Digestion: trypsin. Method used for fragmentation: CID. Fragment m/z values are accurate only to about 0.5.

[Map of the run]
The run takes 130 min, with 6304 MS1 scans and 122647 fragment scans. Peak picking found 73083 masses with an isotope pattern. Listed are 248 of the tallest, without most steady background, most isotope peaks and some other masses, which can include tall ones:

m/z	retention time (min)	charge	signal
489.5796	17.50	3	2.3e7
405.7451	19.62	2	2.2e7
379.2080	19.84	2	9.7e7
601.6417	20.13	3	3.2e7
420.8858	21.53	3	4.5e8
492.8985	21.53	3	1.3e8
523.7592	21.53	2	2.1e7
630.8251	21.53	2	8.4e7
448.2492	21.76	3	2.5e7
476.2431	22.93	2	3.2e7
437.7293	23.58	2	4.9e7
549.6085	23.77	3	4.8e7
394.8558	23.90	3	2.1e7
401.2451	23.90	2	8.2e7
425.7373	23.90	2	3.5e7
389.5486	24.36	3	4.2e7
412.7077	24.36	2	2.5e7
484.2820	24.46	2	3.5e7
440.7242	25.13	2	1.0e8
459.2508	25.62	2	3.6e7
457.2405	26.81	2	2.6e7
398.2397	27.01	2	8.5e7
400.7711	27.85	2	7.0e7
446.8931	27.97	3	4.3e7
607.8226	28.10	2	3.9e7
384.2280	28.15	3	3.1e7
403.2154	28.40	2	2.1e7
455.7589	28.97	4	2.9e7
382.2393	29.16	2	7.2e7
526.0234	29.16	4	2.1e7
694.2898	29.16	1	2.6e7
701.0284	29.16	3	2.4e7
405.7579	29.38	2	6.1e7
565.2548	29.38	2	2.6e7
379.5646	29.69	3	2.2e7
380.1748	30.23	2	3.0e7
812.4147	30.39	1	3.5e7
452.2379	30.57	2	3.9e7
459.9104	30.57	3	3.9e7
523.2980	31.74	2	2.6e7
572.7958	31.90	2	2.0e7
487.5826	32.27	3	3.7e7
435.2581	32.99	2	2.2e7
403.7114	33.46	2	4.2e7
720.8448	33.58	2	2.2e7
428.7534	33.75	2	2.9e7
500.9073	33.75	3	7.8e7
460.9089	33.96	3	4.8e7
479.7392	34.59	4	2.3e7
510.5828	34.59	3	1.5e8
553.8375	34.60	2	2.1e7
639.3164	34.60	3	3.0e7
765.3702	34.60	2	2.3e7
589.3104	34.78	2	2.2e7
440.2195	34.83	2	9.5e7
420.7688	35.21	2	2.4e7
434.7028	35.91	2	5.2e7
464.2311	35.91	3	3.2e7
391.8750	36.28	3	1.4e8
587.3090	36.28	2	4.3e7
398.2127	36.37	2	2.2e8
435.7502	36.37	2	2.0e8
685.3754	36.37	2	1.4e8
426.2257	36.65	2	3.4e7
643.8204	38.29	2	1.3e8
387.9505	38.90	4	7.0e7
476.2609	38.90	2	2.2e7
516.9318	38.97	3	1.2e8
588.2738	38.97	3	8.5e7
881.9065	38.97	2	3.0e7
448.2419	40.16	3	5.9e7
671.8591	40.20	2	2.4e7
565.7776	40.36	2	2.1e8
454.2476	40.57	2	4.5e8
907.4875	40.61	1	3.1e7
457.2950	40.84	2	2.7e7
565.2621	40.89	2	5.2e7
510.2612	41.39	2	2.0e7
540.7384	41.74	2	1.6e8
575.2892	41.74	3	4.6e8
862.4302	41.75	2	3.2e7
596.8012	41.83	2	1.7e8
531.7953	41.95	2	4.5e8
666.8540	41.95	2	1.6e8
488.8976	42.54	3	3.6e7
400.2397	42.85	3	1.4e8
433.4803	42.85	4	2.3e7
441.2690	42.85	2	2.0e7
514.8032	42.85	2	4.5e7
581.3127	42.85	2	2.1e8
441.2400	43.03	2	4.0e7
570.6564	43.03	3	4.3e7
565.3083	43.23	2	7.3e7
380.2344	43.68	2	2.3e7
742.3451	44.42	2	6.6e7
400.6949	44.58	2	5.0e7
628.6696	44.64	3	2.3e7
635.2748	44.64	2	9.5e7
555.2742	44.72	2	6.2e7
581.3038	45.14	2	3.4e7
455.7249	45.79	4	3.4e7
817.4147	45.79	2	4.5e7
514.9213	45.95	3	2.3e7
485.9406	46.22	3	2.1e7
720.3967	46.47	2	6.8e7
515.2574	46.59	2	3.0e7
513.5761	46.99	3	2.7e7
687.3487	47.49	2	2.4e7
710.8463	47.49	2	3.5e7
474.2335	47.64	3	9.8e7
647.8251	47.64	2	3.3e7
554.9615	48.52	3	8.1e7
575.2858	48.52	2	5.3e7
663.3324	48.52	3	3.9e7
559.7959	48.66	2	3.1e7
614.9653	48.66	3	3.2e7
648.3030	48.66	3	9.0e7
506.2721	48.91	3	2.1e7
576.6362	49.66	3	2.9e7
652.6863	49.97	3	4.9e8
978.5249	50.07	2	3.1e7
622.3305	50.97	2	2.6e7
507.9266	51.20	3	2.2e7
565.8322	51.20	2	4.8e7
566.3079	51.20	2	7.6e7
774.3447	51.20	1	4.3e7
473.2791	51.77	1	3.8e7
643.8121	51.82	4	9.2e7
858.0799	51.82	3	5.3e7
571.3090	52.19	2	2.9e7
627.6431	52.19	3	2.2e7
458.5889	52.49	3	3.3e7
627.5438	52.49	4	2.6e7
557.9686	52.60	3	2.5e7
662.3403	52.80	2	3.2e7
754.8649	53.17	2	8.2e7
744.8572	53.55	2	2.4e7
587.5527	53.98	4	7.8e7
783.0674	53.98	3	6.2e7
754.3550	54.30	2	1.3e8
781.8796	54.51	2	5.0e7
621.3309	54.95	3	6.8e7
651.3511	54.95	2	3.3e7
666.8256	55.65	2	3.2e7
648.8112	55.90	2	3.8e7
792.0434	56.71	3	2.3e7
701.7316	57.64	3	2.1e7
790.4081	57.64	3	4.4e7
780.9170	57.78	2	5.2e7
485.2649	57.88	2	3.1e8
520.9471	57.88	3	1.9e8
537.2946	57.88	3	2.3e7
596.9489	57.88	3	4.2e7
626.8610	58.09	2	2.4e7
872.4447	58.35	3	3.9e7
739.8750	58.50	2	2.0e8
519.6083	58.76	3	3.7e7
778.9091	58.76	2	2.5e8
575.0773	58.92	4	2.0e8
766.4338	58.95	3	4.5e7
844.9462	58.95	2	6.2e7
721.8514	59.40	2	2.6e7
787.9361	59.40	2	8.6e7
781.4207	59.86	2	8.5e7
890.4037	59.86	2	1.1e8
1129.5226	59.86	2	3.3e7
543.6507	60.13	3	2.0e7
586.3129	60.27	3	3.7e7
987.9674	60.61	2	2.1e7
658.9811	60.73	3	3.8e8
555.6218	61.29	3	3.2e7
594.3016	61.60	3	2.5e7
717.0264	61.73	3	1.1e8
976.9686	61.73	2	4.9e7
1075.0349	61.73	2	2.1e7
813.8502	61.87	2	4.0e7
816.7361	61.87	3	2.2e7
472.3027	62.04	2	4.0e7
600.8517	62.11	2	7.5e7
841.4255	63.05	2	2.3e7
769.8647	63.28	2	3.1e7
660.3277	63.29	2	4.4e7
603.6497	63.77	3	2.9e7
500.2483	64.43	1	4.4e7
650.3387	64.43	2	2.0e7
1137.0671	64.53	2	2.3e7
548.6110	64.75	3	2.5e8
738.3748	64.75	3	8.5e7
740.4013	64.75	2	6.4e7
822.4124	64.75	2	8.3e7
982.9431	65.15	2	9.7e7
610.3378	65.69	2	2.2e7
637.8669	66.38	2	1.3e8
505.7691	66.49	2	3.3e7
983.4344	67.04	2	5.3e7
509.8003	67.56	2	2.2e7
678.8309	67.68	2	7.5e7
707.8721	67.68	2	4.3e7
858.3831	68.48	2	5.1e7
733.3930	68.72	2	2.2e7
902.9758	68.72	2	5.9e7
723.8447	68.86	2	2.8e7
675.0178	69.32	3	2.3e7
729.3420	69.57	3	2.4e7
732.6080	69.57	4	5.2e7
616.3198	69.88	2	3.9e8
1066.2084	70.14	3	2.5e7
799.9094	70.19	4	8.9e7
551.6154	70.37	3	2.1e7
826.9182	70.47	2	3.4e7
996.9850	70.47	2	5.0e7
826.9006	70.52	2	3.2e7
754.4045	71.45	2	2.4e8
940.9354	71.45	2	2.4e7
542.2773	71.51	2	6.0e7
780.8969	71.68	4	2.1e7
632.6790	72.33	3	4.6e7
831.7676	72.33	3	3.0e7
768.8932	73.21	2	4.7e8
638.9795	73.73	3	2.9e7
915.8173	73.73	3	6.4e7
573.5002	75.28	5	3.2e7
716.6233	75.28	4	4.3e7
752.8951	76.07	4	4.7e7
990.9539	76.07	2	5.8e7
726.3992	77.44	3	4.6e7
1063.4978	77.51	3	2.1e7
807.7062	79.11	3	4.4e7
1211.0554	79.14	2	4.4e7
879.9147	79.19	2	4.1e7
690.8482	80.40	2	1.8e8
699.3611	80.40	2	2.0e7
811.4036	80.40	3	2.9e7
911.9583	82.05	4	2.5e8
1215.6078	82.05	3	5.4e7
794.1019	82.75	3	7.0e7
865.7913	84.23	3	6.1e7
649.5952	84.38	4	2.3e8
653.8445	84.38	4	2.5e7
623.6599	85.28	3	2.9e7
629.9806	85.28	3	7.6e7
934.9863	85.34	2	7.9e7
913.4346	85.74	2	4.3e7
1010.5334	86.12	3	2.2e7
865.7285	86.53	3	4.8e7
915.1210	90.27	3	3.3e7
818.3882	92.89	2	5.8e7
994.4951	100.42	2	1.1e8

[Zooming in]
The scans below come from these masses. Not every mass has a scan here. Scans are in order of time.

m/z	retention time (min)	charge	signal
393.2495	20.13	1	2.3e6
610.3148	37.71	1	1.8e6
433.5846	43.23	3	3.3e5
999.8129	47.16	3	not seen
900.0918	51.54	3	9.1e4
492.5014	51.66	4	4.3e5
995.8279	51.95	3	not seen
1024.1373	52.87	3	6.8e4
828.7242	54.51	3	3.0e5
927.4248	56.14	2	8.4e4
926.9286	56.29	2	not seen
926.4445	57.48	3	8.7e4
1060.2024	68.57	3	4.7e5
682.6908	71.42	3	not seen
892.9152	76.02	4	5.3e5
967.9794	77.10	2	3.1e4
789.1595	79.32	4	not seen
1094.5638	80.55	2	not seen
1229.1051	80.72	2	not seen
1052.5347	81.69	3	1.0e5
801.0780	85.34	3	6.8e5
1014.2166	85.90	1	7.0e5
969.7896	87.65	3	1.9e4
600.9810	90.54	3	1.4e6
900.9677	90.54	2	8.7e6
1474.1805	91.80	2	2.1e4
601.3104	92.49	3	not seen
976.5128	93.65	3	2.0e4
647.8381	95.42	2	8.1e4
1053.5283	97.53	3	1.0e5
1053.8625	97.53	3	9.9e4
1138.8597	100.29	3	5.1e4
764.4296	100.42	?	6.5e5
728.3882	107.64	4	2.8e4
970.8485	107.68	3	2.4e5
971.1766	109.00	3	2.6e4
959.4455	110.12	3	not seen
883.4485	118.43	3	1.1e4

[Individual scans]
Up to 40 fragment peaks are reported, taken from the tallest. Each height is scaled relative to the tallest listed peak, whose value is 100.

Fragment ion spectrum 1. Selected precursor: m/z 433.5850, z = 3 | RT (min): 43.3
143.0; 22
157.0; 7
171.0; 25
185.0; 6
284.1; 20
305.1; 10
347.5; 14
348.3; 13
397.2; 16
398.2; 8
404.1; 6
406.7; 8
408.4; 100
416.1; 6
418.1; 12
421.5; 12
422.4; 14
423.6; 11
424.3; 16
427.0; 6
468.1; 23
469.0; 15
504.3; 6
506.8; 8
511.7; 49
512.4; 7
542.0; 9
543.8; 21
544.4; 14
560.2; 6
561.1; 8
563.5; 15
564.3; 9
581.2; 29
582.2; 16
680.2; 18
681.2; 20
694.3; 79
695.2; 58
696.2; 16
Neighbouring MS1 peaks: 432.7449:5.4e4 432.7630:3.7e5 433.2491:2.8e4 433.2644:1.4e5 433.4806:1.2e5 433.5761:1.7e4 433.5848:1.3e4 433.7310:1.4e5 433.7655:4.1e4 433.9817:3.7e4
Labelled peaks:
305.1 y3 +ASK
504.3 y6 +AGA
185.0 b2 +AL
284.1 b3 +V
157.0 a2
Peptide call: ALVGGAVGGLAGAASK, 0.90

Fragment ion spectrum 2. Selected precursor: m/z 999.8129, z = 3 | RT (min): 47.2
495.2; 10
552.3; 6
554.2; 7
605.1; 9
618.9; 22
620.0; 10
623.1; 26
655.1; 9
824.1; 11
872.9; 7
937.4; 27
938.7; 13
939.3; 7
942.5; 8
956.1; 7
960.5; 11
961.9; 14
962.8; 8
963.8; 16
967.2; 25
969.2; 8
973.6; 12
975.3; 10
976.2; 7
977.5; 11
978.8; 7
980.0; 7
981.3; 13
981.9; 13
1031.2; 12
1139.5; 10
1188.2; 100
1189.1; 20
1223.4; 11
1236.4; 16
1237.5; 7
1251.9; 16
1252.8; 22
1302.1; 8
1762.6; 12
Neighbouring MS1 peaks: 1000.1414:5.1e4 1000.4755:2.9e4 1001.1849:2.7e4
Labelled peaks:
554.2 y6
655.1 y7 +T
937.4 y10 +PGQ
1236.4 y13 +P(ox)GE
618.9 y13 2+
824.1 y18 2+
961.9 y20 2+ +FQ
1188.2 y25 2+
1223.4 y26 2+ +A
1251.9 y27 2+ +G
495.2 b6
552.3 b7 +G
623.1 b8 +A
1031.2 b23 2+
981.3 y21-H2O 2+
605.1 b8-H2O
1237.5 y13 iso1
Peptide call: GPP(ox)GAVGAP(ox)GPQGFQGPAGEP(ox)GEPGQTGPAGPR, 0.25; or GPP(ox)GAVGAPGP(ox)QGFQGPAGEP(ox)GEPGQTGPAGPR, 0.05

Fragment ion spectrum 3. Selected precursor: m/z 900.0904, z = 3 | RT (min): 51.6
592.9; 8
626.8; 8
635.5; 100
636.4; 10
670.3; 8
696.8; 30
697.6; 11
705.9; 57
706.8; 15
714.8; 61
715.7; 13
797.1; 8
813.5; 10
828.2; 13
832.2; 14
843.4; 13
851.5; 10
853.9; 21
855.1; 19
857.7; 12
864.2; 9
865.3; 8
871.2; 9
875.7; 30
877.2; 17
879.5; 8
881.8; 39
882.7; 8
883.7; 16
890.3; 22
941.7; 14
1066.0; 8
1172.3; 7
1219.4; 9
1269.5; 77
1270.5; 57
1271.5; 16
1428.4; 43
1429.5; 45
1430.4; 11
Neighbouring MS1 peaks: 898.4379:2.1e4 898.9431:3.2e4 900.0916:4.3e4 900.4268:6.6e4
Labelled peaks: nothing assigned
Peptide call: no reliable match

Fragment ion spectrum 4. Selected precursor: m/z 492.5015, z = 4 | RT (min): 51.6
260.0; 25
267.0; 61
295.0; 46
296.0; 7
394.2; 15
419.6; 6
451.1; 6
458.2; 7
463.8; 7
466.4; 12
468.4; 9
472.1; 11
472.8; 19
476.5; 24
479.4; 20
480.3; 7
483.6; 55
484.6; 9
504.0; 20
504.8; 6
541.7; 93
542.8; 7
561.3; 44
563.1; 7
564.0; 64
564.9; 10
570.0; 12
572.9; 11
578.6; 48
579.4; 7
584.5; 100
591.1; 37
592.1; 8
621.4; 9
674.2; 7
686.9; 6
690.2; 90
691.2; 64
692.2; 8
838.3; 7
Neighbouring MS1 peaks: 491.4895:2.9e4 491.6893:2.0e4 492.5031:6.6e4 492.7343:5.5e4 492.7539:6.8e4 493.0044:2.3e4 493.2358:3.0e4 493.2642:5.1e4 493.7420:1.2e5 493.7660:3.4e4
Labelled peaks:
260.0 y2 +LK
572.9 y10 2+
686.9 y12 2+ +LD
541.7 y14 3+ +LH
584.5 y15 3+ +Q
458.2 b4
570.0 b15 3+
621.4 y11-H2O 2+
504.0 y13 3+ or y4
Peptide call: DTQLHLDDALRGQEDLK, 0.99

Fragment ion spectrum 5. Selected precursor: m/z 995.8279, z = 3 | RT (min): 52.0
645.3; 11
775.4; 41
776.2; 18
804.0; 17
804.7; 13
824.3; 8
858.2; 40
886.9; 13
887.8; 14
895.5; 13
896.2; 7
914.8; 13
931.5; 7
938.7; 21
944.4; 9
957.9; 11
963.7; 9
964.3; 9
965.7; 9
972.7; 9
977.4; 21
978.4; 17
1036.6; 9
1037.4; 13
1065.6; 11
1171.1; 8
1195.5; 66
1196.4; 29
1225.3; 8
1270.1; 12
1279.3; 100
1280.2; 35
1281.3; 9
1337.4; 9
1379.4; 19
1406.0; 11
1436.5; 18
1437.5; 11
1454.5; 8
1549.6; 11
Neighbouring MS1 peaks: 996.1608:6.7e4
Labelled peaks:
645.3 y7
1195.5 y13
1549.6 y17
775.4 y17 2+
804.0 y18 2+ +G
1037.4 y23 2+
1065.6 y24 2+ +G
1279.3 y28 2+
914.8 y30 3+ +GQ
938.7 y31 3+ +A
1379.4 b15
1436.5 b16 +G
824.3 b18 2+ +PP(ox)
1171.1 b26 2+
1406.0 b32 2+
1270.1 y28-H2O 2+
886.9 b20-H2O 2+
1196.4 y13 iso1
1437.5 b16 iso1
Peptide call: GDAGQP(ox)GEKGPP(ox)GAQGPP(ox)GSP(ox)GPLGIAGLTGAR, 0.25; or GDAGQP(ox)GEKGPP(ox)GAQGPP(ox)GSPGP(ox)LGIAGLTGAR, 0.10

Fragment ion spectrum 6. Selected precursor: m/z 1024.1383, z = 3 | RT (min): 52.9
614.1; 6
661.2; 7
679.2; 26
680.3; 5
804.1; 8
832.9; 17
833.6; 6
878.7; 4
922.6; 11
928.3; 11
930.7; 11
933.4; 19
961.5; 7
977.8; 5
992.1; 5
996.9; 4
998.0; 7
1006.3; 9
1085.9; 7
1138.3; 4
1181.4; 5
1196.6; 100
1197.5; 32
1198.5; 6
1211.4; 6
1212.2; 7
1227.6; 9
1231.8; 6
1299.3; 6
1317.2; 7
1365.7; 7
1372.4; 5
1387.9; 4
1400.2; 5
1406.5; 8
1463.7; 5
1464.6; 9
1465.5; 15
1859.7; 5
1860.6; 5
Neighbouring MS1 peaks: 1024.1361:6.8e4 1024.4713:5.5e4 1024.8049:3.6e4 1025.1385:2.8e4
Labelled peaks:
928.3 y10
1227.6 y13 +P(ox)GE
614.1 y13 2+
804.1 y17 2+
832.9 y18 2+ +G
1196.6 y25 2+
1231.8 y26 2+ +A
1317.2 y28 2+ +P(ox)G
1365.7 y29 2+ +P
679.2 b8
1406.5 b15
1463.7 b16 +G
922.6 b20 2+
1400.2 b31 2+
961.5 y20-H2O 2+
661.2 b8-H2O
680.3 b8 iso1
Peptide call: GLP(ox)GPP(ox)GAP(ox)GPQGFQGPPGEP(ox)GEPGGSGPM(ox)GPR, 0.20; or GLP(ox)GPP(ox)GAPGP(ox)QGFQGPPGEP(ox)GEP(ox)GGSGPMGPR, 0.10

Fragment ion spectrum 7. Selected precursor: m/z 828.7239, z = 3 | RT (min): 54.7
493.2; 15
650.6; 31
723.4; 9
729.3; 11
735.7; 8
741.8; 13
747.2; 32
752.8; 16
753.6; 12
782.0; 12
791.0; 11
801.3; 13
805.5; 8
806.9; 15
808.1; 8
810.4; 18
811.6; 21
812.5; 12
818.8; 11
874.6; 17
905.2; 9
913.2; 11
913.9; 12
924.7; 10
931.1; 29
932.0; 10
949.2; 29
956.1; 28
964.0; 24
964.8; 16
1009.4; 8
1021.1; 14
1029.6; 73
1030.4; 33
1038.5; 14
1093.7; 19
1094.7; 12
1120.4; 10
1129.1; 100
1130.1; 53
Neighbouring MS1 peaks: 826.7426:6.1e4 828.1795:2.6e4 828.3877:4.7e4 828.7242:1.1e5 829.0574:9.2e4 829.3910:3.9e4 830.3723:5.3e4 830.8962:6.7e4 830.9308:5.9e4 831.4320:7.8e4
Labelled peaks:
493.2 y8 2+
964.0 y16 2+
1029.6 y17 2+ +M
1093.7 y18 2+ +Q
1129.1 y19 2+ +A
791.0 y20 3+ +L
Peptide call: ILAQMTGTEYM(ox)QDPDEEALRR picked at isotope +1, 0.70

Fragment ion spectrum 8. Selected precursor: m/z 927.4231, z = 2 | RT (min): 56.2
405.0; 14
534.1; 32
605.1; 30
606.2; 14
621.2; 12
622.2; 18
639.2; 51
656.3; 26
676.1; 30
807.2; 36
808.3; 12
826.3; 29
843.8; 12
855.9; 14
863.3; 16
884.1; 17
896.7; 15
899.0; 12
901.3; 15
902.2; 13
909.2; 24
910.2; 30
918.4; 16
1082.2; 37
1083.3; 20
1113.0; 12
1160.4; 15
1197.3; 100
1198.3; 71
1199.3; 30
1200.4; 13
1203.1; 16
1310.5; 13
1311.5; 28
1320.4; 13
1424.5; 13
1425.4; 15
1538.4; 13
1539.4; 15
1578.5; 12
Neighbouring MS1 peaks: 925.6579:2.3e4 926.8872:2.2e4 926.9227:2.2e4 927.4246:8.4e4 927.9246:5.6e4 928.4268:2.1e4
Labelled peaks:
405.0 y3 +EEK
534.1 y4 +E
605.1 y5 +A
676.1 y6 +A
807.2 y7 +M
1082.2 y9 +FQ
1197.3 y10 +D
1310.5 y11 +I
1424.5 y12 +N
1538.4 y13 +N
826.3 y14 2+ +L
656.3 b6
639.2 b6-NH3
901.3 b8-NH3
1160.4 b10-NH3
606.2 y5 iso1
808.3 y7 iso1
1083.3 y9 iso1
1198.3 y10 iso1
1539.4 y13 iso1
Peptide call: SNLNNIDFQMAAEEEK picked at isotope +1, 0.90

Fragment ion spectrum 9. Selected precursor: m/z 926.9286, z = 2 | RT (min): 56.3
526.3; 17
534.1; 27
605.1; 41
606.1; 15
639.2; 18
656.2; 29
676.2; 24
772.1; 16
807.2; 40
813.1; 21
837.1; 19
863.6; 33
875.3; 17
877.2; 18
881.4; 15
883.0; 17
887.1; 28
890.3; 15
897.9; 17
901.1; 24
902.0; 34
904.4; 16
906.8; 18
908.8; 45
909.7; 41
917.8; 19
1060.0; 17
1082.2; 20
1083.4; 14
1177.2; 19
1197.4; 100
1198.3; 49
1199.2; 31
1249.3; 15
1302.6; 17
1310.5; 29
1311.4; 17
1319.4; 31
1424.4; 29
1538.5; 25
Labelled peaks:
534.1 y4
605.1 y5 +A
676.2 y6 +A
807.2 y7 +M
1082.2 y9 +FQ
1197.4 y10 +D
1310.5 y11 +I
1424.4 y12 +N
1538.5 y13 +N
656.2 b6
1319.4 b12
639.2 b6-NH3
890.3 a8
917.8 precursor-H2O 2+
606.1 y5 iso1
1198.3 y10 iso1
1311.4 y11 iso1
Peptide call: SNLNNIDFQMAAEEEK, 0.90

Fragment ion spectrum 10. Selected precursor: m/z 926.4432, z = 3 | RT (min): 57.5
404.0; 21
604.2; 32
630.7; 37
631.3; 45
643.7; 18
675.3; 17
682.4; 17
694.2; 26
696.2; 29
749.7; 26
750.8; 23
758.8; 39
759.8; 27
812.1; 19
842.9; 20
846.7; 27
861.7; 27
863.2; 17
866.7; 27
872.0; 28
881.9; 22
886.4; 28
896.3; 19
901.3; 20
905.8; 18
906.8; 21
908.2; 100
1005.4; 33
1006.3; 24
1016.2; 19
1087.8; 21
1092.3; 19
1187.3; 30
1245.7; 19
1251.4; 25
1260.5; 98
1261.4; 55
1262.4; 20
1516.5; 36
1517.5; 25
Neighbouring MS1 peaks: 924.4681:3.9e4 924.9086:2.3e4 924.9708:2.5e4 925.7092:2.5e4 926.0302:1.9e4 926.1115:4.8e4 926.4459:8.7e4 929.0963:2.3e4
Labelled peaks:
404.0 y3 +QTR
604.2 y5 +SI
675.3 y6 +A
1005.4 y10
1092.3 y11 +S
1260.5 y13 +PA
630.7 y13 2+
643.7 b12 2+
694.2 b13 2+ +T
1516.5 b14 +E
758.8 b14 2+
842.9 b16 2+ +PA
886.4 b17 2+ +S
1016.2 b20 2+ +GSD
1187.3 b24 2+
1251.4 b25 2+ +Q
749.7 b14-H2O 2+
905.8 b18-H2O 2+
1006.3 y10 iso1
1261.4 y13 iso1
1517.5 b14 iso1
Peptide call: LSSGEHIAAFC(cam)LTEPASGSDAASIQTR picked at isotope +1, 0.90

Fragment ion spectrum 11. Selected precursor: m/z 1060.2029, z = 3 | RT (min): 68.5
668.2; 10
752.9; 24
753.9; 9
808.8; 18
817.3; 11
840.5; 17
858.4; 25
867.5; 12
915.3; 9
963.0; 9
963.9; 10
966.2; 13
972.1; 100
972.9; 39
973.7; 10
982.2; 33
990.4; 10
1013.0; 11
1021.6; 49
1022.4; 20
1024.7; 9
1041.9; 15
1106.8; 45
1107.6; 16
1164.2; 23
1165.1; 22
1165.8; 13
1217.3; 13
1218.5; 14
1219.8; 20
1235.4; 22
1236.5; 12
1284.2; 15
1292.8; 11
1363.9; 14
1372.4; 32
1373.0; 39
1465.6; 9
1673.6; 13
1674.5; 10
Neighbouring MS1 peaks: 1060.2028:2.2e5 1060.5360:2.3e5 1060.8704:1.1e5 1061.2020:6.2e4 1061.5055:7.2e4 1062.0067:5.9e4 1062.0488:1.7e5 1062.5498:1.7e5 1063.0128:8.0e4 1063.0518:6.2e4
Labelled peaks:
668.2 y5
840.5 y7 +GD
752.9 y13 2+
817.3 y14 2+ +E
972.1 y17 2+ +PIV
1021.6 y18 2+ +V
1106.8 y20 2+ +GI
1164.2 y21 2+ +N(deam)
1372.4 y24 2+ +C(cam)QQ
982.2 y26 3+ +SI
966.2 b8
1235.4 b11 +GIV
1673.6 b15
963.0 y17-H2O 2+
1217.3 b11-H2O
1373.0 b25-H2O 2+ or b25-NH3 2+
1236.5 b11 iso1
1674.5 b15 iso1
Peptide call: YASIC(cam)QQN(deam)GIVPIVEPEILPDGDHDLKR picked at isotope +1, 0.90

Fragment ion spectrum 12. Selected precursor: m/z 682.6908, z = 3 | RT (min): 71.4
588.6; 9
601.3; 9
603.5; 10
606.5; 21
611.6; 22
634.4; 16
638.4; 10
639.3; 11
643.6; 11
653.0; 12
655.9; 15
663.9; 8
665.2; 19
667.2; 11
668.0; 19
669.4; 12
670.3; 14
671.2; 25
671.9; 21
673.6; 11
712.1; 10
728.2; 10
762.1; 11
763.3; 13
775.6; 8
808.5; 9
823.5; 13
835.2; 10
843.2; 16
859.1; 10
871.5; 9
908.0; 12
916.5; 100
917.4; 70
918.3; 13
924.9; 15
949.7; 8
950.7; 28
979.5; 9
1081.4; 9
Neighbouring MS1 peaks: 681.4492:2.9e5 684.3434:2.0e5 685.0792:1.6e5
Labelled peaks:
916.5 y8
653.0 y12 2+
823.5 y16 2+
949.7 b19 2+
917.4 y8 iso1
Peptide call: TEAPAAAKSLTSPLDDTEVK picked at isotope +2, 0.40

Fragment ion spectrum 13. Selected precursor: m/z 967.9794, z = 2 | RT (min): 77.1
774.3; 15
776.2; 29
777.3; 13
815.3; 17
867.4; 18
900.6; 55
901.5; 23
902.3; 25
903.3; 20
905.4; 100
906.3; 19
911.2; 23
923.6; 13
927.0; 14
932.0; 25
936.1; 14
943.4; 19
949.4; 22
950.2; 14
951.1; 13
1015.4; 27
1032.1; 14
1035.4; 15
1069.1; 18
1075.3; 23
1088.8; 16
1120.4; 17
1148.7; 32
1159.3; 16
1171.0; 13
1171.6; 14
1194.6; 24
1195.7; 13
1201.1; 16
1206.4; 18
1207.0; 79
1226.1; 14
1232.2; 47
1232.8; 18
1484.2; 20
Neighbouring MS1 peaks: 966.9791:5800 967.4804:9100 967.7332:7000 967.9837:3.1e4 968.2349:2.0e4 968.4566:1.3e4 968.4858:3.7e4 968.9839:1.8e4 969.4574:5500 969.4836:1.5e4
Labelled peaks: nothing assigned
Peptide call: not identified

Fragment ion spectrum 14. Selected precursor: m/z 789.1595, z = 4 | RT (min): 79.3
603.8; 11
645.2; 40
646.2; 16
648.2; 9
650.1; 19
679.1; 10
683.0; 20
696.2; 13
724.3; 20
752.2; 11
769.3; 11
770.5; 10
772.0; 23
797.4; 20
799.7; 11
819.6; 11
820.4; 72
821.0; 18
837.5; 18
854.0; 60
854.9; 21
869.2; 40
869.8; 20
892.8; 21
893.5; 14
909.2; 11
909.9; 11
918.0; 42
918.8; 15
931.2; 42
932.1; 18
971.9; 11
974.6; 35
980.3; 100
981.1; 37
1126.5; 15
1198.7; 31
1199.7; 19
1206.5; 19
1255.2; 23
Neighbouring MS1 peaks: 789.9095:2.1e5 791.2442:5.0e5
Labelled peaks:
645.2 y5
1126.5 y10
683.0 y12 2+ +TH
797.4 y14 2+ +ND
854.0 y15 2+ +L
918.0 y16 2+ +Q
974.6 y17 2+ +I
650.1 y17 3+
820.4 y22 3+
869.2 y23 3+ +F
931.2 y25 3+ +DA
980.3 y26 3+ +F
696.2 b6
1206.5 b11
603.8 b11 2+
1198.7 b22 2+
799.7 b22 3+
1255.2 b23 2+ +I
772.0 b14-H2O 2+
646.2 y5 iso1
Peptide call: TNFDAFPDKVAIQLNDTHPSLAIPELMR, 0.99

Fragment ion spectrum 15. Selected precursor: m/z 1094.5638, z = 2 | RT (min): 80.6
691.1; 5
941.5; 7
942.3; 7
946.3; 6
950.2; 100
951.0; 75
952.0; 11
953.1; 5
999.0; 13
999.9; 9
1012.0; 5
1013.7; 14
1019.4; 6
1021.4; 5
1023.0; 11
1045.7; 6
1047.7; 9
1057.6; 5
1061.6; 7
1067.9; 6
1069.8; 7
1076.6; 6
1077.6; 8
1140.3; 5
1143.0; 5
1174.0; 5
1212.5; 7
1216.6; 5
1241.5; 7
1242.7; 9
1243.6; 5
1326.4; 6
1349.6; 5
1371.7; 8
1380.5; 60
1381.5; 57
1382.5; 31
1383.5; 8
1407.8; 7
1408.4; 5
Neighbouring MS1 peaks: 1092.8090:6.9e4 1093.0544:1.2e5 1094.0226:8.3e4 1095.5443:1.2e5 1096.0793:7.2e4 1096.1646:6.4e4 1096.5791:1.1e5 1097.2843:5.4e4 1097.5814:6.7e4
Labelled peaks: nothing assigned
Peptide call: no confident match

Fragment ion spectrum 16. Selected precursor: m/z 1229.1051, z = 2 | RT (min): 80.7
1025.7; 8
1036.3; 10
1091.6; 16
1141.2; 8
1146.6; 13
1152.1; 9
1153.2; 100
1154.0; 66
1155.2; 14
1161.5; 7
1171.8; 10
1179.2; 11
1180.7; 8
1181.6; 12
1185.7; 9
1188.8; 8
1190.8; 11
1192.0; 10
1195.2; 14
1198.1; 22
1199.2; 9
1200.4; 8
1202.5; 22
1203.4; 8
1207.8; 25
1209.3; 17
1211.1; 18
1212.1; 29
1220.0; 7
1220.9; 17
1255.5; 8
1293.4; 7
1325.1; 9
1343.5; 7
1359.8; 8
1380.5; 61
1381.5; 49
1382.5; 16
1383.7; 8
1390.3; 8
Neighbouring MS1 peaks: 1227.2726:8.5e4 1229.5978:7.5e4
Labelled peaks:
1220.0 precursor-H2O 2+
Peptide call: QFLEELLTTQCDRFSQEEIK, 0.70

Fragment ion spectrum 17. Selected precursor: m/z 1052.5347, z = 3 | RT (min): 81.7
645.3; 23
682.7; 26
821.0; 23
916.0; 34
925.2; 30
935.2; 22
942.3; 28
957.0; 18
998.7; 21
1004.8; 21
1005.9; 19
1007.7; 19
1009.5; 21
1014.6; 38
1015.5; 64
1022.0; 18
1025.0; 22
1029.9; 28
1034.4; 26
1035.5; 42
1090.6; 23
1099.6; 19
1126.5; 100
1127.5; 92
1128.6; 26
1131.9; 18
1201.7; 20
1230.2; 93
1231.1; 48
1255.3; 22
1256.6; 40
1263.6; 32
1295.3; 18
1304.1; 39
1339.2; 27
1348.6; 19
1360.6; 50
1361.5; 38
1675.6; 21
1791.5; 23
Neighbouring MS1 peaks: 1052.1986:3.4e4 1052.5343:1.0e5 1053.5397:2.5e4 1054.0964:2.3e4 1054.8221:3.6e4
Labelled peaks:
645.3 y5
942.3 y8 +LAI
1126.5 y10 +PS
1263.6 y11 +H
682.7 y12 2+ +T
1230.2 y22 2+
1339.2 y24 2+ +AF
1675.6 b15
1255.3 b23 2+
1295.3 b24-H2O 2+ or y23-NH3 2+
1304.1 b24 2+ or y23 2+
Peptide call: TNFDAFPDKVAIQLN(deam)DTHPSLAIPELMR picked at isotope +1, 0.65; or TNFDAFPDKVAIQ(deam)LNDTHPSLAIPELMR picked at isotope +1, 0.15

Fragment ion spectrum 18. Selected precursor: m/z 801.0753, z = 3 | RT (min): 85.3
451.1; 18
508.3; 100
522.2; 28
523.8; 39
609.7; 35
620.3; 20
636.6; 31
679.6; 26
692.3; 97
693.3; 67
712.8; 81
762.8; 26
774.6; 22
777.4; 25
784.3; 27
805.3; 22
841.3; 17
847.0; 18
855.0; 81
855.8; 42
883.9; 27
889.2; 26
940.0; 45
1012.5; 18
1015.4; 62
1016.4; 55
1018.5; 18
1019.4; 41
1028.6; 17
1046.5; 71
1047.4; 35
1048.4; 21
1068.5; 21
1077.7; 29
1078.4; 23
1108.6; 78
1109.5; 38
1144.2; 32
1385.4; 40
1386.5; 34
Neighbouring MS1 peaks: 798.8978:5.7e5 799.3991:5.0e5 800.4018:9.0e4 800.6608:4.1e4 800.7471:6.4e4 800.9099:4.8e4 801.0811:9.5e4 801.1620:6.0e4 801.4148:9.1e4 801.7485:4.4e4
Labelled peaks:
451.1 y3 +EFR
522.2 y4 +A
692.3 y6 +GL
805.3 y7 +L
1015.4 y9 +PI
508.3 y9 2+
1108.6 y19 2+
1144.2 y20 2+ +A
636.6 b11 2+
1385.4 b12 +L
855.0 b15 2+ +PIL
940.0 b17 2+ +GL
883.9 b16 2+ or y15-H2O 2+
1386.5 b12 iso1
Peptide call: IAN(deam)DNSLNHEYLPILGLAEFR picked at isotope +1, 0.45; or IANDN(deam)SLNHEYLPILGLAEFR picked at isotope +1, 0.40

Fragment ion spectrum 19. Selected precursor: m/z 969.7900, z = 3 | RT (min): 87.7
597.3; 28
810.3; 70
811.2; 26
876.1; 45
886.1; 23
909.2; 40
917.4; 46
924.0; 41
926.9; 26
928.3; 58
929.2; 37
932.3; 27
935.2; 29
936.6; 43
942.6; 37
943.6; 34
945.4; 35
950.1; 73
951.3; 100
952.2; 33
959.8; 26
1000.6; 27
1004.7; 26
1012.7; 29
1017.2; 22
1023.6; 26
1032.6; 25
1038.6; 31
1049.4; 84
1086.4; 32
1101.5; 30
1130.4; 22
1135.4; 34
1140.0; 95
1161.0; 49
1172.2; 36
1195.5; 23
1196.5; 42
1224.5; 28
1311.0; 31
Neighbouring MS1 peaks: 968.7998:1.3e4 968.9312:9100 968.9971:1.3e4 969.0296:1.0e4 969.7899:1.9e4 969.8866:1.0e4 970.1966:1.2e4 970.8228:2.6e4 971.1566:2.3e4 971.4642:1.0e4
Labelled peaks:
810.3 y6
909.2 y7 +V
597.3 b5
1135.4 b9
886.1 b15 2+
950.1 b16 2+ +E
1049.4 b18 2+ +VV
1195.5 b20 2+ +YQ
1311.0 b22 2+ +QC
959.8 y16-NH3 2+ or y16-H2O 2+
811.2 y6 iso1
Peptide call: QLIIEDPYYGNDSDFEVVYQQCLR, 0.60

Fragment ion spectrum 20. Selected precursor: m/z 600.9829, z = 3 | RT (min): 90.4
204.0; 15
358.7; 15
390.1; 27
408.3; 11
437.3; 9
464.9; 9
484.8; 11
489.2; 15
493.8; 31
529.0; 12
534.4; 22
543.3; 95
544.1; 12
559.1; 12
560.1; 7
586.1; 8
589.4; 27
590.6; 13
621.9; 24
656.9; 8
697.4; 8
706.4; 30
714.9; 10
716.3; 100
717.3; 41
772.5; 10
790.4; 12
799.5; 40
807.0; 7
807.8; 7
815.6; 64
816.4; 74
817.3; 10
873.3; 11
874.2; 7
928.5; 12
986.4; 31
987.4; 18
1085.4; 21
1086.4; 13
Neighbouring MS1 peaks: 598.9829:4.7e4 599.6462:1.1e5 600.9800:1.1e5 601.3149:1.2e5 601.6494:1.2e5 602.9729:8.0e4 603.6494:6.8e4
Labelled peaks:
204.0 y2 +GK
390.1 y3 +W
489.2 y4 +V
716.3 y6 +LN
358.7 y6 2+
408.3 y7 2+ +V
928.5 y8 +L
464.9 y8 2+
529.0 y9 2+ +Q
621.9 y10 2+ +W
714.9 y12 2+ +GE
772.5 y13 2+ +D
816.4 y14 2+ +S
559.1 b6
873.3 b8 +WQ
437.3 b8 2+
986.4 b9 +L
493.8 b9 2+
1085.4 b10 +V
543.3 b10 2+
656.9 b12 2+ +LN
706.4 b13 2+ +V
799.5 b14 2+ +W
586.1 y5-NH3
807.0 y14-H2O 2+
807.8 y14-NH3 2+
484.8 b9-H2O 2+
534.4 b10-H2O 2+
697.4 b13-H2O 2+
790.4 b14-H2O 2+
717.3 y6 iso1
874.2 b8 iso1
987.4 b9 iso1
1086.4 b10 iso1
Peptide call: GLSDGEWQLVLNVWGK, 0.99

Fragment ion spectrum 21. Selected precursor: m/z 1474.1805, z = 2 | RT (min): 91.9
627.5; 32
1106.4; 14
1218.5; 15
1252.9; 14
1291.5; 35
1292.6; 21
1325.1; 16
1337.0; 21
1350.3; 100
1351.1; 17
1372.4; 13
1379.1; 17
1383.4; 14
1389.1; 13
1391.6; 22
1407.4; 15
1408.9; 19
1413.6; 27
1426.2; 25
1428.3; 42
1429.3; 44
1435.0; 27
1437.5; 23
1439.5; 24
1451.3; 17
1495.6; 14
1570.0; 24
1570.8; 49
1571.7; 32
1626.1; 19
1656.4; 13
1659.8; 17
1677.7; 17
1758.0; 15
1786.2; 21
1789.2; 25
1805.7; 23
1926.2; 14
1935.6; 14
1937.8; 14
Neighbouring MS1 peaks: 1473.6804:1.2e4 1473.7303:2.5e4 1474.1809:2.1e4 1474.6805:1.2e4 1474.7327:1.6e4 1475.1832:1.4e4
Labelled peaks:
627.5 y5
1291.5 y10
1495.6 y12 +GF
1292.6 y10 iso1
Peptide call: VGNIEYFGMGGYYGFPLQYYPYYGK picked at isotope +1, 0.30

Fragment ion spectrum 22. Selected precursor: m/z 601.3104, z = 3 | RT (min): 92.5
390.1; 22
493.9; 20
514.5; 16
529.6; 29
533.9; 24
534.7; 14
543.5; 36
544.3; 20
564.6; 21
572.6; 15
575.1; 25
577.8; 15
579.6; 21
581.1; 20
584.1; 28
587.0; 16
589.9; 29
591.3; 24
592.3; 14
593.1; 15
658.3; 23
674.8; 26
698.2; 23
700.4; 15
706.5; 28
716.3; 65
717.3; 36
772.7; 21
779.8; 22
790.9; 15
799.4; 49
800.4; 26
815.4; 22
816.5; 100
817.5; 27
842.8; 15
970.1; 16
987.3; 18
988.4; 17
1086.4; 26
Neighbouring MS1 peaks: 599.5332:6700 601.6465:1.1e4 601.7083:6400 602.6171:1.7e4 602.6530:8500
Labelled peaks:
390.1 y3 +WGK
716.3 y6 +LNV
815.4 y7 +V
529.6 y9 2+ +Q(deam)L
772.7 y13 2+
816.5 y14 2+ +S
987.3 b9
1086.4 b10 +V
543.5 b10 2+
591.3 b11-H2O 2+
790.9 b14-H2O 2+
717.3 y6 iso1
Peptide call: GLSDGEWQ(deam)LVLNVWGK, 0.45

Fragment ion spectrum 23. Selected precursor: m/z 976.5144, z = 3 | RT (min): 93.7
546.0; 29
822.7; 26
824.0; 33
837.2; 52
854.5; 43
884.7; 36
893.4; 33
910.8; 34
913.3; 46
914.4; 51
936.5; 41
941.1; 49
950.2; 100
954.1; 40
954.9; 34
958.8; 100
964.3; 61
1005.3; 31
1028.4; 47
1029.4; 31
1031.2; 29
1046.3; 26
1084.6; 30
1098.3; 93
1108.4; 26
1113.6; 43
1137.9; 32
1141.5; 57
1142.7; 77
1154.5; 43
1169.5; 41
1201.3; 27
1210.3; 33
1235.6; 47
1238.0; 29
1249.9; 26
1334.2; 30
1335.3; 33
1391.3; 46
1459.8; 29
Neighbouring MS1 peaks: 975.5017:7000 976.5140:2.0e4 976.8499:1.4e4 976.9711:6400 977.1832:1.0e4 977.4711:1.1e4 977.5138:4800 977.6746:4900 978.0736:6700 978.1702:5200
Labelled peaks:
914.4 y8
1028.4 y10 +GG
1141.5 y11 +I
822.7 y15 2+
936.5 y17 2+ +KV
837.2 b14 2+
893.4 b15 2+ +I
950.2 b16 2+ +I
1210.3 b22 2+
1334.2 b24 2+ or y24-H2O 2+
1029.4 y10 iso1
Peptide call: IQLINNMLDKVNEM(ox)IIGGGMAFTFLK picked at isotope +1, 0.65

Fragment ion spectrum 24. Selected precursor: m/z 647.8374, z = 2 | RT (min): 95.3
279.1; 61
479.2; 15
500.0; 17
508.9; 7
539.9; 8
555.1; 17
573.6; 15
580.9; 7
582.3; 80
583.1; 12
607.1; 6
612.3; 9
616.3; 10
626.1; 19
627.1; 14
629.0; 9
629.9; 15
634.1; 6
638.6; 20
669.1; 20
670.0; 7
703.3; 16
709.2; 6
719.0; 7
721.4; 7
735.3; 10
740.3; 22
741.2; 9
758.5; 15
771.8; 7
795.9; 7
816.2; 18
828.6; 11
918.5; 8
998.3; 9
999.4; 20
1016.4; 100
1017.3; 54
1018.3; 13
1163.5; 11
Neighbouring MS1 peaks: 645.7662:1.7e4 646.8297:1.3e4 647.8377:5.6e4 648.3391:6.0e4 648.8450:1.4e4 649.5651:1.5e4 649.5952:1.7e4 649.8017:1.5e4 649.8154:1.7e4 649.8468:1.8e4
Labelled peaks:
279.1 y2 +FL
479.2 y4 +TV
626.1 y5 +F
740.3 y6 +N
555.1 b6
669.1 b7 +N
816.2 b8 +F
1016.4 b10 +TV
1163.5 b11 +F
998.3 b10-H2O
999.4 b10-NH3
638.6 precursor-H2O 2+
670.0 b7 iso1
741.2 y6 iso1
1017.3 b10 iso1
Peptide call: EASGPINFTVFL, 0.90

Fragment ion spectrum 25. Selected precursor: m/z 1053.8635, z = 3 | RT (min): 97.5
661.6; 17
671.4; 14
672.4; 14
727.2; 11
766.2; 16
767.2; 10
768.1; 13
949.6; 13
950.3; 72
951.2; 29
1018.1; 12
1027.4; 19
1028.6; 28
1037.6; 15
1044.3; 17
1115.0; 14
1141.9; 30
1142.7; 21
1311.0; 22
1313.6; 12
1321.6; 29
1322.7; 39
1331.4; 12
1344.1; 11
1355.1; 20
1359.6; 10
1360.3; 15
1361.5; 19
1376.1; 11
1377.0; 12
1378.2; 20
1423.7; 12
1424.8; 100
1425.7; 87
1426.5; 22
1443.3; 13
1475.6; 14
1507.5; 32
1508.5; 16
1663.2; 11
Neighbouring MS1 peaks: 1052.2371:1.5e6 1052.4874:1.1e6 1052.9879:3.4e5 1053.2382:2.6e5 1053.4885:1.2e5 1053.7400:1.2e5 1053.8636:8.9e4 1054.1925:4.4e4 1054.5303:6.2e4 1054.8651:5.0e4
Labelled peaks: nothing assigned
Peptide call: unidentified

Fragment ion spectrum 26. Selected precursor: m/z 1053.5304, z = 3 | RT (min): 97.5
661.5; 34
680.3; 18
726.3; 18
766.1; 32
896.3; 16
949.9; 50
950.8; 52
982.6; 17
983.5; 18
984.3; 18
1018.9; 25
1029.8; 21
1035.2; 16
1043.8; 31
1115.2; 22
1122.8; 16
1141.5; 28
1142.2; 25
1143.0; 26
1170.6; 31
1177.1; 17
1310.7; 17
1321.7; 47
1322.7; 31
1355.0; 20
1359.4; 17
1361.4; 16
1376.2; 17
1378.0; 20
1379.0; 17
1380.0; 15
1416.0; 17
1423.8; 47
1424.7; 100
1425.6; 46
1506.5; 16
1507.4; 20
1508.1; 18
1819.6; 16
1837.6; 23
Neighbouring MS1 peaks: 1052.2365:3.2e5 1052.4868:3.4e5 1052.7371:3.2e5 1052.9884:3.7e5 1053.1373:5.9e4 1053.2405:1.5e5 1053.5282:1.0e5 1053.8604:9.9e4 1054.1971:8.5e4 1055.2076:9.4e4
Labelled peaks:
726.3 y6
982.6 y8 +QQ
1321.7 y11 +PEL
661.5 y11 2+
1029.8 y17 2+
1122.8 y19 2+ +SV
1359.4 b13
680.3 b13 2+
1506.5 b14 +F
1837.6 b17 +MSL
984.3 b10-H2O
Peptide call: LDLDNSGSLSVEEFMSLPELQQNPLVQR, 0.90

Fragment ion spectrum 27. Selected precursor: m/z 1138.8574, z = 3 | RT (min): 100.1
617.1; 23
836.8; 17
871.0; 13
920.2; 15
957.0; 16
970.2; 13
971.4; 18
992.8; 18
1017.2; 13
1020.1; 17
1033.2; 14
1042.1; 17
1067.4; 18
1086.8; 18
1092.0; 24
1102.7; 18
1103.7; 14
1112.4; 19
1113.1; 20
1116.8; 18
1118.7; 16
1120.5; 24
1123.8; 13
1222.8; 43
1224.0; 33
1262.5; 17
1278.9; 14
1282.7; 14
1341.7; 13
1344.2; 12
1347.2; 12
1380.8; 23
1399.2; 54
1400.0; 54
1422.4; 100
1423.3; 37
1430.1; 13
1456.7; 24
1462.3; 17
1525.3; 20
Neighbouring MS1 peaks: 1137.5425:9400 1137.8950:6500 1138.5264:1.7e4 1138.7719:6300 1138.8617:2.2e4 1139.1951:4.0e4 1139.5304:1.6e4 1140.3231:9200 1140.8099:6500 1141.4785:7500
Labelled peaks:
1262.5 y11
836.8 y14 2+ +FDF
992.8 y17 2+ +QAL
1042.1 y18 2+ +V
1123.8 y19 2+ +Y
1222.8 y21 2+ +PT
1399.2 y24 2+ +PQQ
617.1 b5
970.2 b8 +PQQ
1067.4 b9 +P
1341.7 y23-H2O 2+
Peptide call: DIEQMPQQPTYVQALFDFDPQEDGELGFR picked at isotope +1, 0.55; or DIEQ(deam)MPQQPTYVQALFDFDPQEDGELGFR, 0.05; or DIEQMPQ(deam)QPTYVQALFDFDPQEDGELGFR, 0.05; or DIEQMPQQ(deam)PTYVQALFDFDPQEDGELGFR, 0.05

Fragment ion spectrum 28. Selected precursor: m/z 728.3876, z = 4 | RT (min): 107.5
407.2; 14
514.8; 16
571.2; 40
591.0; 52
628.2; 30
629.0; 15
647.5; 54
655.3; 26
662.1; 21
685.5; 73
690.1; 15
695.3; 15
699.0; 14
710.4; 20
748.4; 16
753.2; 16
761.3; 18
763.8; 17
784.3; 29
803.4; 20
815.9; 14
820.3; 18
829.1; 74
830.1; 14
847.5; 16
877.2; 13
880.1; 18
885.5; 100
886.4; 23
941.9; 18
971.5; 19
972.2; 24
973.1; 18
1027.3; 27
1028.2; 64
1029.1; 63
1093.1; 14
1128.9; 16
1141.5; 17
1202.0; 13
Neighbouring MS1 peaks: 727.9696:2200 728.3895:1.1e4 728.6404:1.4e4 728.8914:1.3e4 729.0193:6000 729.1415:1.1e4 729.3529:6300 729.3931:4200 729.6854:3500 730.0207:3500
Labelled peaks:
407.2 y3 +FLK
655.3 y5 +FT
971.5 y9
514.8 y10 2+ +G
1141.5 y11 +I
571.2 y11 2+
699.0 b12 2+
763.8 b13 2+ +E
829.1 b14 2+ +M
885.5 b15 2+ +I
941.9 b16 2+ +I
1093.1 b20 2+
1128.9 b21 2+ +A
1202.0 b22 2+ +F
Peptide call: IQLINNMLDKVNEMIIGGGMAFTFLK, 0.90

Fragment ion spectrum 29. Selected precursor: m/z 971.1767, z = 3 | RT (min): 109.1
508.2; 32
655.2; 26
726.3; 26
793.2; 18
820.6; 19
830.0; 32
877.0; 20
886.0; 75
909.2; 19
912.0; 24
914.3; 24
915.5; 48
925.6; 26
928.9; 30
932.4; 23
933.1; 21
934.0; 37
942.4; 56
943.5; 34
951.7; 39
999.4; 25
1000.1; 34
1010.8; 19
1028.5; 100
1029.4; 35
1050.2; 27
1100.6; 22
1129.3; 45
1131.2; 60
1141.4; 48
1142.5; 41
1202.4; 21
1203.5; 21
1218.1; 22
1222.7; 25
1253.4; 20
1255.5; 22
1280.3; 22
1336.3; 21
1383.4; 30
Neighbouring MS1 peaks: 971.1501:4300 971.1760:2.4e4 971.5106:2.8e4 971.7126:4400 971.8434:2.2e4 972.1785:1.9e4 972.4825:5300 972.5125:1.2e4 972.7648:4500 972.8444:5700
Labelled peaks:
508.2 y4
655.2 y5 +F
726.3 y6 +A
914.3 y8 +GM
1028.5 y10 +GG
1141.4 y11 +I
928.9 y17 2+
1222.7 y22 2+
886.0 b15 2+
942.4 b16 2+ +I
999.4 b18 2+ +GG
1129.3 b21 2+ +GMA
1202.4 b22 2+ +F
1253.4 b23 2+ +T
1383.4 b25 2+ +FL
820.6 b14-H2O 2+
877.0 b15-H2O 2+
1029.4 y10 iso1
1142.5 y11 iso1
Peptide call: IQLINNMLDKVN(deam)EMIIGGGMAFTFLK, 0.45; or IQLIN(deam)NMLDKVNEMIIGGGMAFTFLK, 0.15; or IQLINN(deam)MLDKVNEMIIGGGMAFTFLK, 0.15

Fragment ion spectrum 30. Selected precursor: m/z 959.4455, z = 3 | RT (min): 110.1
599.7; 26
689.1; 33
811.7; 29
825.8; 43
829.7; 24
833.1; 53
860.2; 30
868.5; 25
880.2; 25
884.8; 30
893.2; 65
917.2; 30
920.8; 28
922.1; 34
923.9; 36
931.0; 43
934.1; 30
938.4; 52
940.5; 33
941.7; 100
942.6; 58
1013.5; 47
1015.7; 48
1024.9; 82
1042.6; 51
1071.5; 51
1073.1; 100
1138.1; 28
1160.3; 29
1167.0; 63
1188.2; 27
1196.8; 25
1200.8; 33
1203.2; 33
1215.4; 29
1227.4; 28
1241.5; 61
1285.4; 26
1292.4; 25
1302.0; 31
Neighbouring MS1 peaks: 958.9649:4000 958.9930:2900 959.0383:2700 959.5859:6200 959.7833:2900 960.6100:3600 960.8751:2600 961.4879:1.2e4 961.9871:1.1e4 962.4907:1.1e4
Labelled peaks: nothing assigned
Peptide call: no peptide assigned

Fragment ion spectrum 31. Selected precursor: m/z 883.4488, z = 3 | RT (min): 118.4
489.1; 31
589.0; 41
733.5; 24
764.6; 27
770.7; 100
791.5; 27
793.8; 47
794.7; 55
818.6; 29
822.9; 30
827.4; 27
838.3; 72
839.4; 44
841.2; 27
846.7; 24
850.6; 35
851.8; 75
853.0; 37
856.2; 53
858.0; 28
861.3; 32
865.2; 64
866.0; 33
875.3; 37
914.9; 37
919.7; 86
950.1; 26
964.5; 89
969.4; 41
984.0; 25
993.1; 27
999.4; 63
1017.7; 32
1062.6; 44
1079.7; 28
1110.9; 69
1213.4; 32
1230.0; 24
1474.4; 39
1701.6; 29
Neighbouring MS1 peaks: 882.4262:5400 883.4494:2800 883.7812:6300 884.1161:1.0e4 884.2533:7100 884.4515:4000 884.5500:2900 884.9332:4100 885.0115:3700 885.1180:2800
Labelled peaks:
489.1 y4
861.3 y8
858.0 y16 2+
1474.4 b14
794.7 b15 2+ +I
850.6 b16 2+ +I
Peptide call: DNDFLGLSADELIAIISSDGLNVEK, 0.60

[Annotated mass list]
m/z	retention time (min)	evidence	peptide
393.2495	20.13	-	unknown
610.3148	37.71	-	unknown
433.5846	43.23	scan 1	ALVGGAVGGLAGAASK
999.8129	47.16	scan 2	GPP(ox)GAVGAP(ox)GPQGFQGPAGEP(ox)GEPGQTGPAGPR (only a guess)
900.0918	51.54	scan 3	unknown
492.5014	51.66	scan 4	DTQLHLDDALRGQEDLK
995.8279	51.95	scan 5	GDAGQP(ox)GEKGPP(ox)GAQGPP(ox)GSP(ox)GPLGIAGLTGAR (only a guess)
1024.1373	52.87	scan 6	GLP(ox)GPP(ox)GAP(ox)GPQGFQGPPGEP(ox)GEPGGSGPM(ox)GPR (only a guess)
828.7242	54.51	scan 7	ILAQMTGTEYM(ox)QDPDEEALRR picked at isotope +1 (uncertain)
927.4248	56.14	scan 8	SNLNNIDFQMAAEEEK picked at isotope +1
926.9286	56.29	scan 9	SNLNNIDFQMAAEEEK
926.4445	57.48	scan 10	LSSGEHIAAFC(cam)LTEPASGSDAASIQTR picked at isotope +1
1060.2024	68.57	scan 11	YASIC(cam)QQN(deam)GIVPIVEPEILPDGDHDLKR picked at isotope +1
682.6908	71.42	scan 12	TEAPAAAKSLTSPLDDTEVK picked at isotope +2 (only a guess)
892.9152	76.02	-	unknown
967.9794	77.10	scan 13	unknown
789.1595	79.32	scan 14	TNFDAFPDKVAIQLNDTHPSLAIPELMR
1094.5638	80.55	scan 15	unknown
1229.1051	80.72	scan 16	QFLEELLTTQCDRFSQEEIK (uncertain)
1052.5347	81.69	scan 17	TNFDAFPDKVAIQLN(deam)DTHPSLAIPELMR picked at isotope +1 (uncertain)
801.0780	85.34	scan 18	IAN(deam)DNSLNHEYLPILGLAEFR picked at isotope +1 (uncertain)
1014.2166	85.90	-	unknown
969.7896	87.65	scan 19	QLIIEDPYYGNDSDFEVVYQQCLR (uncertain)
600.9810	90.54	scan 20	GLSDGEWQLVLNVWGK
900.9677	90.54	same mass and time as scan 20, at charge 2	GLSDGEWQLVLNVWGK
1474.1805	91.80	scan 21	VGNIEYFGMGGYYGFPLQYYPYYGK picked at isotope +1 (only a guess)
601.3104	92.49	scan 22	GLSDGEWQ(deam)LVLNVWGK (only a guess)
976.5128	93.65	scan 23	IQLINNMLDKVNEM(ox)IIGGGMAFTFLK picked at isotope +1 (uncertain)
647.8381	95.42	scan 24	EASGPINFTVFL
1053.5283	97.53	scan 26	LDLDNSGSLSVEEFMSLPELQQNPLVQR
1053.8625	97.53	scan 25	unknown
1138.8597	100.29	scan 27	DIEQMPQQPTYVQALFDFDPQEDGELGFR picked at isotope +1 (uncertain)
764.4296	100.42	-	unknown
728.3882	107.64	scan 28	IQLINNMLDKVNEMIIGGGMAFTFLK
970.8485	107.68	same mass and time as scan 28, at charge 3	IQLINNMLDKVNEMIIGGGMAFTFLK
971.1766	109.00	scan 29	IQLINNMLDKVN(deam)EMIIGGGMAFTFLK (only a guess)
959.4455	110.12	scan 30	unknown
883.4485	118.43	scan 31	DNDFLGLSADELIAIISSDGLNVEK (uncertain)